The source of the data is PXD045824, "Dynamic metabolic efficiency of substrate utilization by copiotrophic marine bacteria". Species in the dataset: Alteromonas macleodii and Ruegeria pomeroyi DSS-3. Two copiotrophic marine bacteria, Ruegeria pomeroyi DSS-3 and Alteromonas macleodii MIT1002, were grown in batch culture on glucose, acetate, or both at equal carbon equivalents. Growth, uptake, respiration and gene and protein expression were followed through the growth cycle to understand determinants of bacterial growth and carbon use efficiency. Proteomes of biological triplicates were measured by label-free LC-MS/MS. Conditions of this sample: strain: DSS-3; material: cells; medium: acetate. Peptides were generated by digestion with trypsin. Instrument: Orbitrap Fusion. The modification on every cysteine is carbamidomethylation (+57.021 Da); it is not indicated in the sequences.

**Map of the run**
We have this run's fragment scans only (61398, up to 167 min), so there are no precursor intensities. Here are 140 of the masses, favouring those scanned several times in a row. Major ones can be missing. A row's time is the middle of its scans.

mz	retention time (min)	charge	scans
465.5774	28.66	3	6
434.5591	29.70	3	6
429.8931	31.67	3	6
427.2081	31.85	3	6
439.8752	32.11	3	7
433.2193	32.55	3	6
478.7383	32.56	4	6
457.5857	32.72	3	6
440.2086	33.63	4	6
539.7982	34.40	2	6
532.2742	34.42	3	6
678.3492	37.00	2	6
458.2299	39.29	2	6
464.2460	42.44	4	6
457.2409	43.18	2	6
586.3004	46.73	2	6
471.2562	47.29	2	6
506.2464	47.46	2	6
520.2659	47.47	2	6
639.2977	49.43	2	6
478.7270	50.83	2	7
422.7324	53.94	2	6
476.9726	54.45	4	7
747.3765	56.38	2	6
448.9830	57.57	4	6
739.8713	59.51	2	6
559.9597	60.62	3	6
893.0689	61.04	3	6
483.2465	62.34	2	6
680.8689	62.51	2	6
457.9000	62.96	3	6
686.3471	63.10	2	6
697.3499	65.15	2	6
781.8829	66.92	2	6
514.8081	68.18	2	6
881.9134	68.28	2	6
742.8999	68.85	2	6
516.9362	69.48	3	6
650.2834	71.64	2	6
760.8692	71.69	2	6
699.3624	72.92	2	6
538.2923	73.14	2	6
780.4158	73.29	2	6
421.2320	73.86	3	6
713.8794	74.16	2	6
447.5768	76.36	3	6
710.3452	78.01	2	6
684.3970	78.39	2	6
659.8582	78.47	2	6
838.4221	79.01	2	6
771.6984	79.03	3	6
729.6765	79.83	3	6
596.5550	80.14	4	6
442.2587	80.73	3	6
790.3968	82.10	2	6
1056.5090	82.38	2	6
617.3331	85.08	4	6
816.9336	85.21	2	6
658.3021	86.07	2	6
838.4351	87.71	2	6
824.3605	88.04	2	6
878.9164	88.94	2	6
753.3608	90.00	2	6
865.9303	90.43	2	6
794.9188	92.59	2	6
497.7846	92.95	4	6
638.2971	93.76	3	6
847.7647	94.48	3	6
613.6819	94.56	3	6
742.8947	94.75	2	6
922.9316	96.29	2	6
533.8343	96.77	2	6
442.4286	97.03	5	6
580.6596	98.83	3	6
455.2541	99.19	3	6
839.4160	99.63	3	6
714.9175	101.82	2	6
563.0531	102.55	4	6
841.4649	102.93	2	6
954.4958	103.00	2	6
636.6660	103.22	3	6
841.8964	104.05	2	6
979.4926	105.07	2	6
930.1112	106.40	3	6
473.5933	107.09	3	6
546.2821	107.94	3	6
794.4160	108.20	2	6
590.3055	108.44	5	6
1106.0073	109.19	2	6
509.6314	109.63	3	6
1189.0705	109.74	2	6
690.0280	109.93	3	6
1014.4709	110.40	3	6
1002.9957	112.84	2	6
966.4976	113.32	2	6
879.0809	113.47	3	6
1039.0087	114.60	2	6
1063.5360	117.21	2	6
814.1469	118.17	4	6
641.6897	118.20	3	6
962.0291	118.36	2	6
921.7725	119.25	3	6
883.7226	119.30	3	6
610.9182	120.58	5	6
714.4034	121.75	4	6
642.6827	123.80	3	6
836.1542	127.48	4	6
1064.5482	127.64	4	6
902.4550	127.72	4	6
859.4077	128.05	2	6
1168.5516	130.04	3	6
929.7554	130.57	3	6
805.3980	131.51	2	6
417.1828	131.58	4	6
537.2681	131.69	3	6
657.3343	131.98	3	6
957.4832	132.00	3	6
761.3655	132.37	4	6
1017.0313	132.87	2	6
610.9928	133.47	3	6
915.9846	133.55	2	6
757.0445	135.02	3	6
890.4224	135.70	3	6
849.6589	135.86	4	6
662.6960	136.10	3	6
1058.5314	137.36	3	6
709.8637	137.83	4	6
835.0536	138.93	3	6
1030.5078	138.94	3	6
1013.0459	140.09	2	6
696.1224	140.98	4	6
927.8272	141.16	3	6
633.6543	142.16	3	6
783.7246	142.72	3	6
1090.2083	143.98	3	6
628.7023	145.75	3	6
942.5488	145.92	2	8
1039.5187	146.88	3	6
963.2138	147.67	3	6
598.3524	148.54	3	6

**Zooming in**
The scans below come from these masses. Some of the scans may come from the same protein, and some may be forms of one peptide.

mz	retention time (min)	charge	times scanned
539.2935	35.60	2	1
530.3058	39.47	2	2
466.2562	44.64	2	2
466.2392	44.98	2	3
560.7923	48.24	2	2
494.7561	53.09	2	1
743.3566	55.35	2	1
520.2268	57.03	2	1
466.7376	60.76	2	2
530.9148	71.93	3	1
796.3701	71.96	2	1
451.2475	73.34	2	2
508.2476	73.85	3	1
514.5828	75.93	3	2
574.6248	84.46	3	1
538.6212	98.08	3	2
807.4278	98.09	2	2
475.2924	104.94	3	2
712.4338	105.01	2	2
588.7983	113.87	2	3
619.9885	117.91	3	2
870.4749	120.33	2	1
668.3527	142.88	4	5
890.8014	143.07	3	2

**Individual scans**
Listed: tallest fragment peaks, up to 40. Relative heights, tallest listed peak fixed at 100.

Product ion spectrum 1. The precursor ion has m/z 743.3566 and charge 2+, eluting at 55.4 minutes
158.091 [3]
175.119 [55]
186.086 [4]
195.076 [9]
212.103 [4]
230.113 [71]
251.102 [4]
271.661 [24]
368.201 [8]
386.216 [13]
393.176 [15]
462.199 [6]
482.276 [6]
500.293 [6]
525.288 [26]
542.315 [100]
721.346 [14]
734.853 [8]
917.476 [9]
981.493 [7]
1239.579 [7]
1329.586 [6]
Ions assigned: 158.091 -> y1-NH3; 175.119 -> y1; 212.103 -> b2-H2O; 230.113 -> b2; 251.102 -> internal YS; 393.176 -> b3; 462.199 -> b4-H2O; 525.288 -> y4-NH3; 542.315 -> y4; 734.853 -> parent-NH3 2+; 1239.579 -> y10-NH3
Peptide candidates:
- TQYSFTTDPNRR (90%)
Source protein: Formate--tetrahydrofolate ligase (fhs1, Q5LNV0)

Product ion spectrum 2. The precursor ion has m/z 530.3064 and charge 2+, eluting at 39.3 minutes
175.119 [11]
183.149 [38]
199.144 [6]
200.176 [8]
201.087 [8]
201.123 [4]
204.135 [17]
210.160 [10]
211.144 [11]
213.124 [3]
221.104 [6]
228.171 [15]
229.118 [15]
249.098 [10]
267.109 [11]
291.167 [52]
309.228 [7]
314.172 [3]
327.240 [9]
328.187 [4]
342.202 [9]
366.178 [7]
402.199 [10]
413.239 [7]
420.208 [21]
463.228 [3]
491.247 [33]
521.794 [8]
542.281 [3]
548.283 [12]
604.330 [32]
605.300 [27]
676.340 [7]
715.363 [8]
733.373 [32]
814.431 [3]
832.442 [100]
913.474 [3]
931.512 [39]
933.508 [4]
Ions assigned: 199.144 -> internal VV; 200.176 -> a2; 201.087 -> internal AE; 201.123 -> internal VE-CO; 204.135 -> y2; 210.160 -> b2-H2O; 211.144 -> b2-NH3; 228.171 -> b2; 229.118 -> internal VE; 291.167 -> y3; 309.228 -> b3-H2O; 314.172 -> internal ELA; 327.240 -> b3; 328.187 -> internal VVE; 342.202 -> internal VEL; 402.199 -> y4-H2O; 413.239 -> internal VELA; 420.208 -> y4; 491.247 -> y5; 521.794 -> parent-NH3 2+; 604.330 -> y6; 715.363 -> y7-H2O; 733.373 -> y7; 814.431 -> y8-H2O; 832.442 -> y8; 931.512 -> y9
Peptide candidates:
- KVVELAESGK (99%)
Source protein: Formate--tetrahydrofolate ligase (fhs1, Q5LNV0)
Looks chimeric with: EHVTVNAGTAGGGGTTR [z=3] - 175.119 -> y1; 267.109 -> b2; 366.178 -> b3; 548.283 -> y6; 605.300 -> y7; 676.340 -> y8

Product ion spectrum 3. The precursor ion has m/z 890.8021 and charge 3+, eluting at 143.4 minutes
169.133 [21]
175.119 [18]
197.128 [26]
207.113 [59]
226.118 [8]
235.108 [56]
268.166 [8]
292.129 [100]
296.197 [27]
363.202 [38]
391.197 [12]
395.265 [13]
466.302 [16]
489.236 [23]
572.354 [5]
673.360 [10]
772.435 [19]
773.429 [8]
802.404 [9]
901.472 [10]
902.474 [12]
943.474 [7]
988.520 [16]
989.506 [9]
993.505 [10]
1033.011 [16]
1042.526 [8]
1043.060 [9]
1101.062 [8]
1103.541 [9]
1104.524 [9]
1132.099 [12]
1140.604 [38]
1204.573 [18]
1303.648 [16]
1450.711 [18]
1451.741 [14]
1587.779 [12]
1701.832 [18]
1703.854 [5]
Ions assigned: 169.133 -> internal VP-CO; 175.119 -> y1; 197.128 -> internal VP; 207.113 -> a2; 235.108 -> b2; 292.129 -> b3; 296.197 -> internal VPV; 363.202 -> a4; 391.197 -> b4; 395.265 -> internal VPVV; 466.302 -> internal PVVVA; 572.354 -> y5; 772.435 -> y7; 943.474 -> y17 2+; 988.520 -> y9; 1042.526 -> y19 2+; 1103.541 -> y10; 1132.099 -> y21-NH3 2+; 1140.604 -> y21 2+; 1204.573 -> y11; 1303.648 -> y12; 1450.711 -> y13; 1587.779 -> y14; 1701.832 -> y15
Peptide candidates:
- SFGVPVVVAINHFVTDTDAEVQAVR (99%)
Source protein: Formate--tetrahydrofolate ligase (fhs1, Q5LNV0)

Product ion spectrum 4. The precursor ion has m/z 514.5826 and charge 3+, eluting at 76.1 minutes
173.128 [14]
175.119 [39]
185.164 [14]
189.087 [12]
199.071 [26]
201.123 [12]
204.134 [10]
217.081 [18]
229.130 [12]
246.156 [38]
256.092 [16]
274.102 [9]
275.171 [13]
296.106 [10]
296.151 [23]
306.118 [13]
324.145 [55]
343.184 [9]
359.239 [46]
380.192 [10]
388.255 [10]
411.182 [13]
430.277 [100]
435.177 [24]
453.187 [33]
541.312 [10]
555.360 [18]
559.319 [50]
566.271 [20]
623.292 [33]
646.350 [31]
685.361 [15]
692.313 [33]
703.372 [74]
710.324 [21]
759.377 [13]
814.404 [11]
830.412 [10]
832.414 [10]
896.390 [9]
Ions assigned: 175.119 -> y1; 189.087 -> internal SE-CO; 199.071 -> internal SE-H2O; 217.081 -> internal SE; 229.130 -> y2-NH3; 246.156 -> y2; 256.092 -> internal GSE-H2O; 274.102 -> internal GSE; 296.151 -> a2; 324.145 -> b2; 343.184 -> y7-H2O 2+; 359.239 -> y3; 411.182 -> b7-H2O 2+; 430.277 -> y4; 435.177 -> b3-H2O; 453.187 -> b3; 541.312 -> y5-H2O; 559.319 -> y5; 566.271 -> b4; 623.292 -> b5; 646.350 -> y6; 685.361 -> y7-H2O; 692.313 -> b6-H2O; 703.372 -> y7; 710.324 -> b6; 814.404 -> y8-H2O; 832.414 -> y8; 896.390 -> b8
Peptide candidates:
- HWELGSEGSEALAR (99%)
Source protein: Formate--tetrahydrofolate ligase (fhs1, Q5LNV0)

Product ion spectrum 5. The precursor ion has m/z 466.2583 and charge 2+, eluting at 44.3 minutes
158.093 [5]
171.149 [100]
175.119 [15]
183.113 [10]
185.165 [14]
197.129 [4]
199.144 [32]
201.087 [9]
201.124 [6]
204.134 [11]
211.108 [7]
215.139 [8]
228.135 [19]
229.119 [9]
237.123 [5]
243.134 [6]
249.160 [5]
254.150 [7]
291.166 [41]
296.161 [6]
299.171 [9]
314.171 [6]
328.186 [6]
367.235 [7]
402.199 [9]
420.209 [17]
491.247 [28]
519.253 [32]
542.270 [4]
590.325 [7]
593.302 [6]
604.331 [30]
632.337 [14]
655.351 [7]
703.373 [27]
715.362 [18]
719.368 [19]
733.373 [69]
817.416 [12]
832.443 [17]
Relative to scan 2, the neutral mass is about 128.10 Da lighter. Recurring here: scan 2's y2, y3, y4, y5, y6, y7 and y8. Moved by the same mass: scan 2's b3 to 199.144 (b2 here).
Ions assigned: 171.149 -> a2; 199.144 -> b2; 201.087 -> internal AE; 201.124 -> internal VE-CO; 204.134 -> y2; 211.108 -> internal VE-H2O; 215.139 -> internal EL-CO; 229.119 -> internal VE; 237.123 -> y5-H2O 2+; 243.134 -> internal EL; 291.166 -> y3; 296.161 -> internal ELA-H2O; 314.171 -> internal ELA; 328.186 -> b3; 402.199 -> y4-H2O; 420.209 -> y4; 491.247 -> y5; 604.331 -> y6; 715.362 -> y7-H2O; 733.373 -> y7; 832.443 -> y8
Peptide candidates:
- VVELAESGK (99%)
Source protein: Formate--tetrahydrofolate ligase (fhs1, Q5LNV0)
Looks chimeric with: LNALSQER [z=2] - 175.119 -> y1; 228.135 -> b2; 299.171 -> b3; 519.253 -> y4; 632.337 -> y5; 703.373 -> y6; 817.416 -> y7

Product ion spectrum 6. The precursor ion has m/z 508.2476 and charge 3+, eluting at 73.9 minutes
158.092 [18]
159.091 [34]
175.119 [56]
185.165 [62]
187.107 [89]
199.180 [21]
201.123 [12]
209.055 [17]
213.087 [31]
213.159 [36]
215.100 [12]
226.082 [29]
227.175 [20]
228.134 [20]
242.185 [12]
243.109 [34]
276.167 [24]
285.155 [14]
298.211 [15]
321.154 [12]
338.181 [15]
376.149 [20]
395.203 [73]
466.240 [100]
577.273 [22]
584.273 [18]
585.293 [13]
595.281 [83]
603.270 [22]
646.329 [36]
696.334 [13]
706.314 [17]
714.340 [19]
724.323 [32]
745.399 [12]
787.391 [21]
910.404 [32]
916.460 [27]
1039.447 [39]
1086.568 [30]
Ions assigned: 158.092 -> y1-NH3; 159.091 -> immonium W; 175.119 -> y1; 226.082 -> b2-NH3; 242.185 -> internal LK; 243.109 -> b2; 321.154 -> y2-NH3; 338.181 -> y2; 395.203 -> y3; 466.240 -> y4; 577.273 -> y5-H2O; 584.273 -> y9 2+; 595.281 -> y5; 696.334 -> y11-NH3 2+; 706.314 -> y6-H2O; 724.323 -> y6; 910.404 -> y7; 1039.447 -> y8
Peptide candidates:
- NQLKEWEEAGYR (99%)
Source protein: Formate--tetrahydrofolate ligase (fhs1, Q5LNV0)

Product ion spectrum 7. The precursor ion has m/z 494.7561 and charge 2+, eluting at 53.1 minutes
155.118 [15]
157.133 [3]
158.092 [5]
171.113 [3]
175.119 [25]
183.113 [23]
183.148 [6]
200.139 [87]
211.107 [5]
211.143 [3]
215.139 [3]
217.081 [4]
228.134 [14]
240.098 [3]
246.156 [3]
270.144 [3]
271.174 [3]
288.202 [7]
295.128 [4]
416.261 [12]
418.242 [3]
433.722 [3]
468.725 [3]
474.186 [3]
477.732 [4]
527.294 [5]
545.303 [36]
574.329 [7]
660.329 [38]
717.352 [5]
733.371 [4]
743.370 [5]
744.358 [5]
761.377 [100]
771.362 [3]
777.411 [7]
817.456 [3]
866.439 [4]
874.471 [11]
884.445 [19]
Ions assigned: 158.092 -> y1-NH3; 175.119 -> y1; 200.139 -> a2; 211.107 -> b2-NH3; 215.139 -> internal LT; 217.081 -> internal TD; 228.134 -> b2; 271.174 -> y2-NH3; 288.202 -> y2; 416.261 -> y3; 474.186 -> internal TDEQ; 527.294 -> y4-H2O; 545.303 -> y4; 660.329 -> y5; 743.370 -> y6-H2O; 744.358 -> y6-NH3; 761.377 -> y6
Peptide candidates:
- NLTDEQLR (99%)
Source protein: Renal dipeptidase family protein (SPO1311, Q5LTV1)

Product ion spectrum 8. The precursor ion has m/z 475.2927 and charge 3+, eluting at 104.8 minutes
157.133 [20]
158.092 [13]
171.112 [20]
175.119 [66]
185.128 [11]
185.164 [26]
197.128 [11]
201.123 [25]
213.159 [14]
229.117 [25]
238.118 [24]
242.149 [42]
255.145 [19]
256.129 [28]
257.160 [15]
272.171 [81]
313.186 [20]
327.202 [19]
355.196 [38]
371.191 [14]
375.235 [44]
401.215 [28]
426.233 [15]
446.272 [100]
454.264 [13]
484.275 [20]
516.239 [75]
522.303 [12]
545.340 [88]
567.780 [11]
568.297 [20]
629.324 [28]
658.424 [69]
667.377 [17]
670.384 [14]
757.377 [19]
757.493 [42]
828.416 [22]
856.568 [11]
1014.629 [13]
Ions assigned: 157.133 -> internal IA-CO; 158.092 -> y1-NH3; 171.112 -> internal GI; 175.119 -> y1; 185.128 -> internal IA; 185.164 -> internal VL-CO; 201.123 -> internal TV; 213.159 -> internal VL; 238.118 -> internal APS-H2O; 242.149 -> b3; 256.129 -> internal APS; 257.160 -> y2-NH3; 313.186 -> b4; 355.196 -> internal PSAV; 375.235 -> y3; 446.272 -> y4; 454.264 -> internal PSAVV; 545.340 -> y5; 658.424 -> y6; 667.377 -> b8; 757.493 -> y7; 856.568 -> y8; 1014.629 -> y10
Peptide candidates:
- AGIAPSAVVLVATVR (99%)
Source protein: Formate--tetrahydrofolate ligase (fhs1, Q5LNV0)
Looks chimeric with: AAVELLAGALDEPR [z=3] - 272.171 -> y2; 371.191 -> b4; 401.215 -> y3; 484.275 -> b5; 516.239 -> y4; 629.324 -> y5; 828.416 -> y8

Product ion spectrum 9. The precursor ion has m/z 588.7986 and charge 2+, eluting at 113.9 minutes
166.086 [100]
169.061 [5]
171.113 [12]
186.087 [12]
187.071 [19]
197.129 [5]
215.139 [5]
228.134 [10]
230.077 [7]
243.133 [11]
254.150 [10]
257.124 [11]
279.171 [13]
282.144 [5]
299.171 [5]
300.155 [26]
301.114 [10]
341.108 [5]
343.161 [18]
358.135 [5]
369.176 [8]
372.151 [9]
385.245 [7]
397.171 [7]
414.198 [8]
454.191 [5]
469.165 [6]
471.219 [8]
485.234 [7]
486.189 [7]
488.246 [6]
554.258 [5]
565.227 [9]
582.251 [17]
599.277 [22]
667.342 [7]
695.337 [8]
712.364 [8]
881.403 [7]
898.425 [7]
Ions assigned: 166.086 -> y1; 171.113 -> internal GL; 186.087 -> internal GQ; 187.071 -> internal DA; 215.139 -> internal IE-CO; 228.134 -> b2; 230.077 -> internal ND; 243.133 -> internal IE; 257.124 -> internal AGQ; 279.171 -> y2; 282.144 -> internal IEG-H2O; 299.171 -> internal GQI; 300.155 -> internal IEG; 301.114 -> internal NDA; 343.161 -> b3; 358.135 -> internal NDAG; 372.151 -> internal DAGQ; 397.171 -> b4-NH3; 414.198 -> b4; 454.191 -> b5-NH3; 471.219 -> b5; 582.251 -> b6-NH3; 599.277 -> b6; 695.337 -> b7-NH3; 712.364 -> b7; 881.403 -> b9-NH3; 898.425 -> b9
Peptide candidates:
- LNDAGQIEGLF (98%)
Source protein: Formate--tetrahydrofolate ligase (fhs1, Q5LNV0)

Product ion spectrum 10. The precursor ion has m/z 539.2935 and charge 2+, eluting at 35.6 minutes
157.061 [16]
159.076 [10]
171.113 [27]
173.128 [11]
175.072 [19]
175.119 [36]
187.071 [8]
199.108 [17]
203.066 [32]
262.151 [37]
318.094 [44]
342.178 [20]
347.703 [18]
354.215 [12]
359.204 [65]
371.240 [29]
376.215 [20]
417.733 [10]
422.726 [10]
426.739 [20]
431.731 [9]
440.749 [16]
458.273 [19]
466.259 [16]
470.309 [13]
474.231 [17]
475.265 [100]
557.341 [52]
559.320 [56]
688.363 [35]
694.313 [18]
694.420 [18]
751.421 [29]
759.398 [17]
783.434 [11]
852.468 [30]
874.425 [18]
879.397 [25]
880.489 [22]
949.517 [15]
Ions assigned: 159.076 -> internal TG; 171.113 -> internal PT-CO; 175.119 -> y1; 199.108 -> internal PT; 347.703 -> y6 2+; 354.215 -> y3-NH3; 371.240 -> y3; 376.215 -> y7 2+; 417.733 -> y8-H2O 2+; 426.739 -> y8 2+; 466.259 -> y9-H2O 2+; 470.309 -> y4; 475.265 -> y9 2+; 557.341 -> y5; 751.421 -> y7; 852.468 -> y8; 949.517 -> y9
Peptide candidates:
- GAPTGHSVPVR (99%)
Source protein: Formate--tetrahydrofolate ligase (fhs1, Q5LNV0)
Looks chimeric with: SDDAETVPSR [z=2] - 203.066 -> b2; 262.151 -> y2; 318.094 -> b3; 359.204 -> y3; 458.273 -> y4; 559.320 -> y5; 688.363 -> y6; 759.398 -> y7; 874.425 -> y8

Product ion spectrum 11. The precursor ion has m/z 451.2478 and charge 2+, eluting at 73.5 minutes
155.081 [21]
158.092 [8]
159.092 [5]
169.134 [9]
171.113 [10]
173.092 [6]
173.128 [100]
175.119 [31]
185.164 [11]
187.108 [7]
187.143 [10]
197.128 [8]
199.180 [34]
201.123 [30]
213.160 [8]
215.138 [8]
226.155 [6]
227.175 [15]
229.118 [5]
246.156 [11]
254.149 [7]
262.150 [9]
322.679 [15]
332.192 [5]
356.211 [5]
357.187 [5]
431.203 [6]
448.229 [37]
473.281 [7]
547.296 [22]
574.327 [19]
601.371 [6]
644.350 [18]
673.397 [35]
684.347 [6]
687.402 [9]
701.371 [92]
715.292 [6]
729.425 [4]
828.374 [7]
Ions assigned: 155.081 -> internal GP; 158.092 -> y1-NH3; 159.092 -> immonium W; 169.134 -> internal PV-CO; 171.113 -> internal LG; 173.128 -> a2; 175.119 -> y1; 197.128 -> internal PV; 201.123 -> b2; 254.149 -> internal GPV; 262.150 -> y2; 322.679 -> y5 2+; 431.203 -> y3-NH3; 448.229 -> y3; 547.296 -> y4; 644.350 -> y5; 684.347 -> y6-NH3; 701.371 -> y6
Peptide candidates:
- SLGPVWSR (99%)
Source protein: Renal dipeptidase family protein (SPO1311, Q5LTV1)

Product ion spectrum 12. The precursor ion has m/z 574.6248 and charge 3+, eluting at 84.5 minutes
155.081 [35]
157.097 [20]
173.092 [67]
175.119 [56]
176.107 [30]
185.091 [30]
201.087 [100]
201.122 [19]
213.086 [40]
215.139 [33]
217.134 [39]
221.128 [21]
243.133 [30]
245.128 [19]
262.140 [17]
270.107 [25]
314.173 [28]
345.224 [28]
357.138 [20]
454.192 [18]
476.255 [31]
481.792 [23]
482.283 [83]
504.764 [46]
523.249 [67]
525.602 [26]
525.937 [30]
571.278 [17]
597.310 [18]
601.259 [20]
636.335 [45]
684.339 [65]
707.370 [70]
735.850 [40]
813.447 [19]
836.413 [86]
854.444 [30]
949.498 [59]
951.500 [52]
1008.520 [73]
Ions assigned: 175.119 -> y1; 217.134 -> a2; 245.128 -> b2; 270.107 -> internal GPD; 345.224 -> y3; 357.138 -> internal SGPD; 454.192 -> internal PSGPD; 476.255 -> y9 2+; 482.283 -> y4; 504.764 -> y10 2+; 525.602 -> y16 3+; 525.937 -> y16 3+ isotope; 597.310 -> y5; 601.259 -> b6; 684.339 -> y6; 854.444 -> y8; 951.500 -> y9; 1008.520 -> y10
Peptide candidates:
- FPSGPDIGPGLSDHGIR (99%)
Source protein: a variant or close relative of Renal dipeptidase family protein (SPO1311, Q5LTV1)
Looks chimeric with: AEIEALGGFDK [z=2] - 201.087 -> b2; 262.140 -> y2; 314.173 -> b3; 523.249 -> y5; 636.335 -> y6; 707.370 -> y7; 836.413 -> y8; 949.498 -> y9

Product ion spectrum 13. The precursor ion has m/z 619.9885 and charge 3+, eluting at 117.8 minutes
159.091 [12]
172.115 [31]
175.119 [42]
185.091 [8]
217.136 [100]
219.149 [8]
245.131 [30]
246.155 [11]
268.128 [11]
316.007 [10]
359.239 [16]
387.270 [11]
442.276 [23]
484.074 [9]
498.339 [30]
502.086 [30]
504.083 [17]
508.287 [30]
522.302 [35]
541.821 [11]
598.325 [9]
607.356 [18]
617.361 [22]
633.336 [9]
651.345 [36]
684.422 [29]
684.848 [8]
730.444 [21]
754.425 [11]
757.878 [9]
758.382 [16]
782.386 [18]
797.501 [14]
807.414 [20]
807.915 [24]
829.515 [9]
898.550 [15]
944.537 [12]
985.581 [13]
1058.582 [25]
Ions assigned: 175.119 -> y1; 217.136 -> a2; 245.131 -> b2; 387.270 -> y3; 598.325 -> y10 2+; 617.361 -> y5; 730.444 -> y6; 757.878 -> y13 2+; 758.382 -> y13 2+ isotope; 807.414 -> y14 2+; 807.915 -> y14 2+ isotope; 829.515 -> y7; 944.537 -> y8; 1058.582 -> y9
Peptide candidates:
- MIVFDGHNDVLTELVR (99%)
Source protein: Renal dipeptidase family protein (SPO1311, Q5LTV1)
Looks chimeric with: ASPSTLWPLLR [z=2] - 498.339 -> y4; 684.422 -> y5; 797.501 -> y6; 898.550 -> y7; 985.581 -> y8

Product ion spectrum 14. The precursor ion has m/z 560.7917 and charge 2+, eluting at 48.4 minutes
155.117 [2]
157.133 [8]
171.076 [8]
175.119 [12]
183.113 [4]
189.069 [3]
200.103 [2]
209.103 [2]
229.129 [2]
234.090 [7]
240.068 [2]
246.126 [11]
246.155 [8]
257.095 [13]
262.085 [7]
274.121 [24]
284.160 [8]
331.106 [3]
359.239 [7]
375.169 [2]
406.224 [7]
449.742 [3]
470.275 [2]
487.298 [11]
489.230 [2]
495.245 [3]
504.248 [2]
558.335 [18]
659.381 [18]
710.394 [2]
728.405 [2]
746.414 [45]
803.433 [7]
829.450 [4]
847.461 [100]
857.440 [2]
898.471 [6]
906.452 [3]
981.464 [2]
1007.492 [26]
Ions assigned: 175.119 -> y1; 200.103 -> internal AQ; 229.129 -> y2-NH3; 234.090 -> internal CT-CO; 246.126 -> a2; 246.155 -> y2; 262.085 -> internal CT; 274.121 -> b2; 359.239 -> y3; 375.169 -> b3; 470.275 -> y4-NH3; 487.298 -> y4; 495.245 -> y9-H2O 2+; 504.248 -> y9 2+; 558.335 -> y5; 659.381 -> y6; 728.405 -> y7-H2O; 746.414 -> y7; 829.450 -> y8-H2O; 847.461 -> y8; 1007.492 -> y9
Peptide candidates:
- ICTSTAQIAR (99%)
Source protein: Renal dipeptidase family protein (SPO1311, Q5LTV1)

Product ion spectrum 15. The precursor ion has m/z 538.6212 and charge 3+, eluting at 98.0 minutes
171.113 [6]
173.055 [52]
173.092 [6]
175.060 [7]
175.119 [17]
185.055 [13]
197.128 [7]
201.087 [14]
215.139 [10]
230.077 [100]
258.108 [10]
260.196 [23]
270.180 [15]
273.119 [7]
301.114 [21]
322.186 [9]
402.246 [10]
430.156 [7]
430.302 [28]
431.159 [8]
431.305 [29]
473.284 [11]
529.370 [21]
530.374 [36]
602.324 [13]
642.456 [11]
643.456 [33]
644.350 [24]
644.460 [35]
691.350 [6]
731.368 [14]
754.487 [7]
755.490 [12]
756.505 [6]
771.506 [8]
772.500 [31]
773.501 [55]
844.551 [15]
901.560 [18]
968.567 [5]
Ions assigned: 175.119 -> y1; 402.246 -> y4; 473.284 -> y5; 602.324 -> y6; 731.368 -> y7
Peptide candidates:
- AQADTLVALEEAGAVR (90%)
Source protein: Renal dipeptidase family protein (SPO1311, Q5LTV1)

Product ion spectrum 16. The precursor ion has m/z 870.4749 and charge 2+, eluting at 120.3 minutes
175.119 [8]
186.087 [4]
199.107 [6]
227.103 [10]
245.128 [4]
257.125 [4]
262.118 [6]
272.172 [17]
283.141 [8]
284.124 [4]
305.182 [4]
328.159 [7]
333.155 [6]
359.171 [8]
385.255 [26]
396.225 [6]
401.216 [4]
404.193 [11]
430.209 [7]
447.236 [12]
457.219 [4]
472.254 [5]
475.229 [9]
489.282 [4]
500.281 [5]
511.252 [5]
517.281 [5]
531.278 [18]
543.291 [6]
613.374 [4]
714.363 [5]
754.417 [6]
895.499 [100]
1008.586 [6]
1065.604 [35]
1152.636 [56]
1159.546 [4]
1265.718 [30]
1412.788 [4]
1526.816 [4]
Ions assigned: 175.119 -> y1; 186.087 -> internal GQ; 257.125 -> internal AAGG; 262.118 -> internal GGF; 272.172 -> y2; 283.141 -> internal PGQ; 328.159 -> b5; 333.155 -> internal AGGF; 385.255 -> y3; 396.225 -> internal LPGQ; 447.236 -> a6; 457.219 -> b6-H2O; 475.229 -> b6; 500.281 -> y4; 511.252 -> internal PGQLD; 714.363 -> b9-H2O; 895.499 -> y8; 1008.586 -> y9; 1065.604 -> y10; 1152.636 -> y11; 1265.718 -> y12; 1412.788 -> y13
Peptide candidates:
- AAAGGFLSGLPGQLDLPR (99%)
Source protein: Renal dipeptidase family protein (SPO1311, Q5LTV1)

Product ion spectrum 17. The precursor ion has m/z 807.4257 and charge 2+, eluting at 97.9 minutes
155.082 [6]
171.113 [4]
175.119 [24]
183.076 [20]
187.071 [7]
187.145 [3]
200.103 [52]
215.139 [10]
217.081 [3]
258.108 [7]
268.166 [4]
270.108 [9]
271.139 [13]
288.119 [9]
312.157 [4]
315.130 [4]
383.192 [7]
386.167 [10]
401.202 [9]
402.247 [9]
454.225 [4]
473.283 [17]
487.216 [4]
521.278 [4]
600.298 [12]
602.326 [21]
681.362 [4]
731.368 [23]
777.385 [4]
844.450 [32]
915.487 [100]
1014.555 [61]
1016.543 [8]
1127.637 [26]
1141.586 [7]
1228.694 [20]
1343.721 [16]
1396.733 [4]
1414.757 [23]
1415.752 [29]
Same neutral mass as scan 15, at another charge and at about the same time. Recurring here: that scan's y1, y4, y5, y6 and y7.
Ions assigned: 171.113 -> internal VA; 175.119 -> y1; 183.076 -> b2-NH3; 187.071 -> internal AD; 187.145 -> internal TL-CO; 200.103 -> b2; 215.139 -> internal TL; 217.081 -> internal DT; 258.108 -> internal EAG; 270.108 -> internal ADT-H2O; 271.139 -> b3; 288.119 -> internal ADT; 315.130 -> internal QAD; 386.167 -> b4; 401.202 -> internal ADTL; 402.247 -> y4; 473.283 -> y5; 487.216 -> b5; 600.298 -> b6; 602.326 -> y6; 681.362 -> b7-H2O; 731.368 -> y7; 844.450 -> y8; 915.487 -> y9; 1014.555 -> y10; 1127.637 -> y11; 1141.586 -> b11; 1228.694 -> y12; 1343.721 -> y13; 1396.733 -> y14-H2O; 1414.757 -> y14; 1415.752 -> y14 isotope
Peptide candidates:
- AQADTLVALEEAGAVR (99%)
Source protein: Renal dipeptidase family protein (SPO1311, Q5LTV1)

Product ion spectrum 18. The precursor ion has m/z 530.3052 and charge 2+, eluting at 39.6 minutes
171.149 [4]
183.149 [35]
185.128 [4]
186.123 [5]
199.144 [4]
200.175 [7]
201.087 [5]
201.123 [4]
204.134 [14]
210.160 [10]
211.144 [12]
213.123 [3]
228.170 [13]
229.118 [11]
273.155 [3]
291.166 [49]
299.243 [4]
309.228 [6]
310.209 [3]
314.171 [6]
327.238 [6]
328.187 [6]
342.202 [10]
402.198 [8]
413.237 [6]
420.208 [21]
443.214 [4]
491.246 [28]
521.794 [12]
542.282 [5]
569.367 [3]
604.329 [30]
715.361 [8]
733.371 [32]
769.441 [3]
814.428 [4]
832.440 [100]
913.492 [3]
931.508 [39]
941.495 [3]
The same precursor as scan 2 and at about the same time. The peaks in common include that scan's y2, y3, y4, y5, y6, y7, y8 and y9.
Ions assigned: 171.149 -> internal VV-CO; 185.128 -> internal LA; 186.123 -> y2-H2O; 199.144 -> internal VV; 200.175 -> a2; 201.087 -> internal AE; 201.123 -> internal VE-CO; 204.134 -> y2; 210.160 -> b2-H2O; 211.144 -> b2-NH3; 228.170 -> b2; 229.118 -> internal VE; 273.155 -> y3-H2O; 291.166 -> y3; 299.243 -> a3; 309.228 -> b3-H2O; 310.209 -> b3-NH3; 314.171 -> internal ELA; 327.238 -> b3; 328.187 -> internal VVE; 342.202 -> internal VEL; 402.198 -> y4-H2O; 413.237 -> internal VELA; 420.208 -> y4; 443.214 -> internal ELAE; 491.246 -> y5; 521.794 -> parent-NH3 2+; 569.367 -> b5; 604.329 -> y6; 715.361 -> y7-H2O; 733.371 -> y7; 769.441 -> b7; 814.428 -> y8-H2O; 832.440 -> y8; 913.492 -> b9; 931.508 -> y9
Peptide candidates:
- KVVELAESGK (99%)
Source protein: Formate--tetrahydrofolate ligase (fhs1, Q5LNV0)

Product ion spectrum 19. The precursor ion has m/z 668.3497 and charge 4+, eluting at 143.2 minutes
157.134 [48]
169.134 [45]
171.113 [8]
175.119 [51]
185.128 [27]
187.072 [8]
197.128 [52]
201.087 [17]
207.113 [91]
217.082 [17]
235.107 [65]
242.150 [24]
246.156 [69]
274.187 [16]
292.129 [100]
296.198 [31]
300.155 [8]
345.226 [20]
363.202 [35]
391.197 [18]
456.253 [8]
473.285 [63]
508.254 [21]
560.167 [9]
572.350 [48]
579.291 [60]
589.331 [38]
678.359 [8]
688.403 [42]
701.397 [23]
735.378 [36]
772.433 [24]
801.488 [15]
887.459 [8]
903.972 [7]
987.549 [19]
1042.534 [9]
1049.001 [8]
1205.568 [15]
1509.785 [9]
Same neutral mass as scan 3, at another charge and at about the same time. The peaks in common include scan 3's b2, b3, b4, y1, y5, y7 and y19 2+.
Ions assigned: 157.134 -> internal AI-CO; 169.134 -> internal VP-CO; 171.113 -> internal VA; 175.119 -> y1; 185.128 -> internal AI; 187.072 -> internal DA; 197.128 -> internal VP; 201.087 -> internal AE; 207.113 -> a2; 217.082 -> internal TD; 235.107 -> b2; 274.187 -> y2; 292.129 -> b3; 296.198 -> internal VPV; 300.155 -> internal AEV; 345.226 -> y3; 363.202 -> a4; 391.197 -> b4; 456.253 -> y4-NH3; 473.285 -> y4; 572.350 -> y5; 701.397 -> y6; 772.433 -> y7; 887.459 -> y8; 1042.534 -> y19 2+
Peptide candidates:
- SFGVPVVVAINHFVTDTDAEVQAVR (99%)
Source protein: Formate--tetrahydrofolate ligase (fhs1, Q5LNV0)

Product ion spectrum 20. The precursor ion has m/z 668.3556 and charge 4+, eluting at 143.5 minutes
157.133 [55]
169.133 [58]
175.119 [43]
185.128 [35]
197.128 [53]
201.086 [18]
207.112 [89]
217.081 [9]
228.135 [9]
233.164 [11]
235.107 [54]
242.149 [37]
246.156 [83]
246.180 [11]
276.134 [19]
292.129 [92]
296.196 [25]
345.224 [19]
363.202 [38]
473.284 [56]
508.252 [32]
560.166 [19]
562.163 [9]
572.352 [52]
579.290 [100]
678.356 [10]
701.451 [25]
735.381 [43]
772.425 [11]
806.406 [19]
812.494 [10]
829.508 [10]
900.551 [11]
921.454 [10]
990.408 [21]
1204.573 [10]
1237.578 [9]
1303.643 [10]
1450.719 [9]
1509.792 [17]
The same neutral mass as scan 3, in a different charge state and at about the same time. The peaks in common include that scan's b2, b3, y1, y5, y7, y11, y12 and y13.
Ions assigned: 175.119 -> y1; 207.112 -> a2; 235.107 -> b2; 292.129 -> b3; 296.196 -> internal VPV; 345.224 -> y3; 473.284 -> y4; 572.352 -> y5; 772.425 -> y7; 1204.573 -> y11; 1303.643 -> y12; 1450.719 -> y13
Peptide candidates:
- SFGVPVVVAINHFVTDTDAEVQAVR (90%)
Source protein: Formate--tetrahydrofolate ligase (fhs1, Q5LNV0)
Looks chimeric with: IDAM(ox)GEIDEIAQGLATIVK [z=3] - 246.180 -> y2; 701.451 -> y7; 829.508 -> y8; 900.551 -> y9; 990.408 -> b9

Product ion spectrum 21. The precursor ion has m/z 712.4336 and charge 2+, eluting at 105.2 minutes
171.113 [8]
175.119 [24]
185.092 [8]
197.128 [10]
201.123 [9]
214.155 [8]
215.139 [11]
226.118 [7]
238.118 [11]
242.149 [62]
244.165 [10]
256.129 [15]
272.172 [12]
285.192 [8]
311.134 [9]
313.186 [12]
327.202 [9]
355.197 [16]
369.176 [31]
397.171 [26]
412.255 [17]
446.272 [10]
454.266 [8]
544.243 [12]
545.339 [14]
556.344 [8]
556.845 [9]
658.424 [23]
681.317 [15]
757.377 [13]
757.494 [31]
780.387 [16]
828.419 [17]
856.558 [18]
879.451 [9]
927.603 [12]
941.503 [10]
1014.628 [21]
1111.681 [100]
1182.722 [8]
The same neutral mass as scan 8, in a different charge state and at about the same time. Shared peaks include scan 8's b4, y1, y4, y5, y6, y7, y8 and y10.
Ions assigned: 171.113 -> internal GI; 175.119 -> y1; 185.092 -> internal PS; 201.123 -> internal TV; 214.155 -> a3; 238.118 -> internal APS-H2O; 242.149 -> b3; 256.129 -> internal APS; 285.192 -> a4; 313.186 -> b4; 355.197 -> internal PSAV; 446.272 -> y4; 454.266 -> internal PSAVV; 545.339 -> y5; 556.344 -> y11 2+; 556.845 -> y11 2+ isotope; 658.424 -> y6; 757.494 -> y7; 856.558 -> y8; 927.603 -> y9; 1014.628 -> y10; 1111.681 -> y11; 1182.722 -> y12
Peptide candidates:
- AGIAPSAVVLVATVR (99%)
Source protein: Formate--tetrahydrofolate ligase (fhs1, Q5LNV0)

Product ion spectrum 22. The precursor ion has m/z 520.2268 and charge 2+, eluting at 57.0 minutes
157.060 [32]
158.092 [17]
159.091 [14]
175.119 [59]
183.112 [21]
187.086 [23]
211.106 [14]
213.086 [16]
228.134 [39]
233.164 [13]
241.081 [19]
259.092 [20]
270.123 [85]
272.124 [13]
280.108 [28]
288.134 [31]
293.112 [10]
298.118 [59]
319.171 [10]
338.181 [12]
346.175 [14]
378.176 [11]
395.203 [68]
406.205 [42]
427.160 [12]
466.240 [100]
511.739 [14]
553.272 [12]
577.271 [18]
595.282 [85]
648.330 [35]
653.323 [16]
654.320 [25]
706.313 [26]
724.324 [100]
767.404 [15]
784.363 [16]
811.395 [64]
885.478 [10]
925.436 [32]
Relative to scan 6, this peptide measures about 483.28 Da lighter. Shared peaks include that scan's y1, y2, y3, y4, y5 and y6.
Ions assigned: 158.092 -> y1-NH3; 159.091 -> immonium W; 175.119 -> y1; 241.081 -> internal EE-H2O; 259.092 -> internal EE; 288.134 -> a2; 298.118 -> b2-H2O; 338.181 -> y2; 378.176 -> y3-NH3; 395.203 -> y3; 427.160 -> b3-H2O; 466.240 -> y4; 577.271 -> y5-H2O; 595.282 -> y5; 706.313 -> y6-H2O; 724.324 -> y6
Peptide candidates:
- EWEEAGYR (99%)
Source protein: Formate--tetrahydrofolate ligase (fhs1, Q5LNV0)
Looks chimeric with: INYELSGSR [z=2] - 228.134 -> b2; 319.171 -> y3; 406.205 -> y4; 648.330 -> y6; 811.395 -> y7; 925.436 -> y8

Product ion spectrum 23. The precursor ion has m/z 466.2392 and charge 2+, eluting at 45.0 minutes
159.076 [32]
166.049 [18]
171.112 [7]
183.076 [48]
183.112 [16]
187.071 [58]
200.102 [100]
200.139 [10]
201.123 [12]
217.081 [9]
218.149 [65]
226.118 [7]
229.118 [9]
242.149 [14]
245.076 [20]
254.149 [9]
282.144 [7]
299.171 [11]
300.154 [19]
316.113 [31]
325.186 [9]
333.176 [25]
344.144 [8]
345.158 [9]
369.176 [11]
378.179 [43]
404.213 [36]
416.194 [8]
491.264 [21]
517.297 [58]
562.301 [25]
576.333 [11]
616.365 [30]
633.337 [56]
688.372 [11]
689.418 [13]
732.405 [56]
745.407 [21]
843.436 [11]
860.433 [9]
Ions assigned: 159.076 -> a2; 187.071 -> b2; 200.139 -> y2-H2O; 201.123 -> y2-NH3; 218.149 -> y2; 300.154 -> internal LAD; 316.113 -> b3; 333.176 -> y3; 344.144 -> internal DEV; 404.213 -> y4; 517.297 -> y5; 616.365 -> y6; 745.407 -> y7; 860.433 -> y8
Peptide candidates:
- ADEVLADAK (99%)
Source protein: Formate--tetrahydrofolate ligase (fhs1, Q5LNV0)
Looks chimeric with: AQVAALCAK [z=2] - 200.102 -> b2; 299.171 -> b3; 378.179 -> y3; 491.264 -> y4; 562.301 -> y5; 633.337 -> y6; 732.405 -> y7

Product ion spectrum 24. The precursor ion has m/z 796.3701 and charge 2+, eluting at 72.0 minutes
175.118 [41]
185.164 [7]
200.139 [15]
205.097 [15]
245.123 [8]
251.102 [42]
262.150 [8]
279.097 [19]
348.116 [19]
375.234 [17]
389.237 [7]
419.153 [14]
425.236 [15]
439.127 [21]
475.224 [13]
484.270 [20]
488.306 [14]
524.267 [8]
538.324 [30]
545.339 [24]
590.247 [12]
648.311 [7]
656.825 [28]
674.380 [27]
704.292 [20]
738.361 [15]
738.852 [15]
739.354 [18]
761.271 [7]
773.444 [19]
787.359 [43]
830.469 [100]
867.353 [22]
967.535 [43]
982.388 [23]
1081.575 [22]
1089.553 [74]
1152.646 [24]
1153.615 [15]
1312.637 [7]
Ions assigned: 175.118 -> y1; 245.123 -> y2-NH3; 251.102 -> a2; 262.150 -> y2; 279.097 -> b2; 375.234 -> y3; 439.127 -> b3; 484.270 -> y9 2+; 545.339 -> y5; 648.311 -> y12-NH3 2+; 656.825 -> y12 2+; 674.380 -> y6; 738.361 -> y13 2+; 761.271 -> b6; 773.444 -> y7; 787.359 -> parent-NH3 2+; 830.469 -> y8; 967.535 -> y9; 1081.575 -> y10; 1312.637 -> y12
Peptide candidates:
- DYCANHGVEAVLSR picked at isotope +1 (99%)
Source protein: Formate--tetrahydrofolate ligase (fhs1, Q5LNV0)

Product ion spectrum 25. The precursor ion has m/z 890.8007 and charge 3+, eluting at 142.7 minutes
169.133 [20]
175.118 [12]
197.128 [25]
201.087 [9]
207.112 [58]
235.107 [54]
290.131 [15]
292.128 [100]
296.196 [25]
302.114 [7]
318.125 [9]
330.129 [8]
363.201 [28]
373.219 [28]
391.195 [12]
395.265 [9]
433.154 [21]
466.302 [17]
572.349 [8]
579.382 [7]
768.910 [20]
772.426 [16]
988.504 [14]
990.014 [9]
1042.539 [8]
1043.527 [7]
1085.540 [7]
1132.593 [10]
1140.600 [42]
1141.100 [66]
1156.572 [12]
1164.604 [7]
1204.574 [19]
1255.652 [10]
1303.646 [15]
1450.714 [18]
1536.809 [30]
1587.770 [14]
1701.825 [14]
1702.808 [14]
Same precursor as scan 3. Shared peaks include that scan's y9, y11, y12, y13, y14, y15, y19 2+ and y21 2+.
Ions assigned: 169.133 -> internal VP-CO; 175.118 -> y1; 197.128 -> internal VP; 201.087 -> internal AE; 207.112 -> a2; 235.107 -> b2; 292.128 -> b3; 296.196 -> internal VPV; 363.201 -> a4; 391.195 -> b4; 395.265 -> internal VPVV; 466.302 -> internal PVVVA; 572.349 -> y5; 579.382 -> internal PVVVAI; 772.426 -> y7; 988.504 -> y9; 1042.539 -> y19 2+; 1140.600 -> y21 2+; 1141.100 -> y21 2+ isotope; 1204.574 -> y11; 1303.646 -> y12; 1450.714 -> y13; 1587.770 -> y14; 1701.825 -> y15
Peptide candidates:
- SFGVPVVVAINHFVTDTDAEVQAVR (99%)
Source protein: Formate--tetrahydrofolate ligase (fhs1, Q5LNV0)
Looks chimeric with: MWDYVAEELPALVAEHFAIDPTR [z=3] - 318.125 -> b2; 373.219 -> y3; 433.154 -> b3; 1085.540 -> y9; 1156.572 -> y10; 1536.809 -> y14

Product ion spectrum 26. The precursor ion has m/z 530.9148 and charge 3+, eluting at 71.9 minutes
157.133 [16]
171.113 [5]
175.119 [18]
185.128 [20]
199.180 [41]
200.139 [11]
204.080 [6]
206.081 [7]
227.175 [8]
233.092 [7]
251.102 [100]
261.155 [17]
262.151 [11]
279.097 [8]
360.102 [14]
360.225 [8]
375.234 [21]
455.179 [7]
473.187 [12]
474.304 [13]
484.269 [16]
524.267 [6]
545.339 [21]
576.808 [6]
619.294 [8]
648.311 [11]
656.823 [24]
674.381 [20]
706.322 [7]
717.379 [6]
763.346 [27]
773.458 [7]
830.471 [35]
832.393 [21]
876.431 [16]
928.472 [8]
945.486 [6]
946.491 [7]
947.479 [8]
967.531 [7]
Ions assigned: 171.113 -> internal AV; 175.119 -> y1; 251.102 -> a2; 262.151 -> y2; 279.097 -> b2; 375.234 -> y3; 474.304 -> y4; 484.269 -> y9 2+; 545.339 -> y5; 576.808 -> y11 2+; 648.311 -> y12-NH3 2+; 656.823 -> y12 2+; 674.381 -> y6; 830.471 -> y8; 967.531 -> y9
Peptide candidates:
- DYCANHGVEAVLSR (99%)
Source protein: Formate--tetrahydrofolate ligase (fhs1, Q5LNV0)

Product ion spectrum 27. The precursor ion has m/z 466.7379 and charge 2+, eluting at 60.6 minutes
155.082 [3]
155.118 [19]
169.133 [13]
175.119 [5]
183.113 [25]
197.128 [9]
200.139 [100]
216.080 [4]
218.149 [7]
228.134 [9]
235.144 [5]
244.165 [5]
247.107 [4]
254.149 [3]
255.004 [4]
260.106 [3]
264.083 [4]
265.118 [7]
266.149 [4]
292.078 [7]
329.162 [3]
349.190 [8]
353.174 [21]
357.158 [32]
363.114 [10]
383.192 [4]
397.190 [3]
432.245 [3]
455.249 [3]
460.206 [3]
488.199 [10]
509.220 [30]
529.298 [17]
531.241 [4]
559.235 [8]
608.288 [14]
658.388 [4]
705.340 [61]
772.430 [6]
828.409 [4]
Ions assigned: 169.133 -> internal PV-CO; 197.128 -> internal PV; 200.139 -> a2; 218.149 -> y2; 228.134 -> b2; 260.106 -> internal VC; 264.083 -> internal CM-CO; 292.078 -> internal CM; 349.190 -> y3; 353.174 -> y6 2+; 357.158 -> internal PVC; 363.114 -> internal CMA; 488.199 -> internal PVCM; 509.220 -> y4; 559.235 -> internal PVCMA; 608.288 -> y5; 705.340 -> y6
Peptide candidates:
- NLPVCMAK (99%)
Source protein: Formate--tetrahydrofolate ligase (fhs1, Q5LNV0)

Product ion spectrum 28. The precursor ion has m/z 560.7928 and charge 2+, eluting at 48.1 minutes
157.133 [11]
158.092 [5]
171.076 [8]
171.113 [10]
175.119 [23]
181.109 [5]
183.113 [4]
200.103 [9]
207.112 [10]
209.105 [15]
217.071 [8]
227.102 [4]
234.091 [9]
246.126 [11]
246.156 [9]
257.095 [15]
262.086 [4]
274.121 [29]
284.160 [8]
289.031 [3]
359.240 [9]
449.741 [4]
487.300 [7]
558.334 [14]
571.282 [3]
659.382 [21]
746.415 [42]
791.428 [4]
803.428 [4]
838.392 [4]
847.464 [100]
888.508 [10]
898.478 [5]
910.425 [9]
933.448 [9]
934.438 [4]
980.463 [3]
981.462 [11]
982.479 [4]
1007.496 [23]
Same precursor as scan 14 and at about the same time. The peaks in common include scan 14's y2, y3, y4, y5, y6, y7, y8 and y9.
Ions assigned: 158.092 -> y1-NH3; 175.119 -> y1; 200.103 -> internal AQ; 234.091 -> internal CT-CO; 246.126 -> a2; 246.156 -> y2; 262.086 -> internal CT; 274.121 -> b2; 359.240 -> y3; 487.300 -> y4; 558.334 -> y5; 659.382 -> y6; 746.415 -> y7; 847.464 -> y8; 1007.496 -> y9
Peptide candidates:
- ICTSTAQIAR (99%)
Source protein: Renal dipeptidase family protein (SPO1311, Q5LTV1)

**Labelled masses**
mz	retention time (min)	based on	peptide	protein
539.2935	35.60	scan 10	GAPTGHSVPVR	fhs1
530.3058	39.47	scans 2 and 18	KVVELAESGK	fhs1
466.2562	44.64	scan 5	VVELAESGK	fhs1
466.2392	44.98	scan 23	ADEVLADAK	fhs1
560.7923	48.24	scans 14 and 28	ICTSTAQIAR	Renal dipeptidase family protein (Q5LTV1)
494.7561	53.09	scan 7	NLTDEQLR	Renal dipeptidase family protein (Q5LTV1)
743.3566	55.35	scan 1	TQYSFTTDPNRR	fhs1
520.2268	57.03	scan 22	EWEEAGYR	fhs1
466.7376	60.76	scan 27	NLPVCMAK	fhs1
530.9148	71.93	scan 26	DYCANHGVEAVLSR	fhs1
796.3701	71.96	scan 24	DYCANHGVEAVLSR picked at isotope +1	fhs1
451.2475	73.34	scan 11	SLGPVWSR	Renal dipeptidase family protein (Q5LTV1)
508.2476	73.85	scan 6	NQLKEWEEAGYR	fhs1
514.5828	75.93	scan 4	HWELGSEGSEALAR	fhs1
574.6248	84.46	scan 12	FPSGPDIGPGLSDHGIR	a variant or close relative of Renal dipeptidase family protein (Q5LTV1)
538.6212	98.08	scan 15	AQADTLVALEEAGAVR	Renal dipeptidase family protein (Q5LTV1)
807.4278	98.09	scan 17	AQADTLVALEEAGAVR	Renal dipeptidase family protein (Q5LTV1)
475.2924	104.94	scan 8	AGIAPSAVVLVATVR	fhs1
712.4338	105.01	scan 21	AGIAPSAVVLVATVR	fhs1
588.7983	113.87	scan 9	LNDAGQIEGLF	fhs1
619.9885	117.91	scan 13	MIVFDGHNDVLTELVR	Renal dipeptidase family protein (Q5LTV1)
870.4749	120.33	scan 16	AAAGGFLSGLPGQLDLPR	Renal dipeptidase family protein (Q5LTV1)
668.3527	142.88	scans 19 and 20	SFGVPVVVAINHFVTDTDAEVQAVR	fhs1
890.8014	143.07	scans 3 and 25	SFGVPVVVAINHFVTDTDAEVQAVR	fhs1

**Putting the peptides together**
- Scans 1, 2, 3, 4, 5, 6, 8, 9, 10, 18, 19, 20, 21, 22, 23, 24, 25, 26 and 27: 13 peptides of Formate--tetrahydrofolate ligase (fhs1, Q5LNV0). These scans cover residues 320-334, 371-433, 460-468, 471-513 and 548-558 of its 558 residues.
- Scans 7, 11, 12, 13, 14, 15, 16, 17 and 28: 7 peptides of Renal dipeptidase family protein (SPO1311, Q5LTV1) or of its close relatives.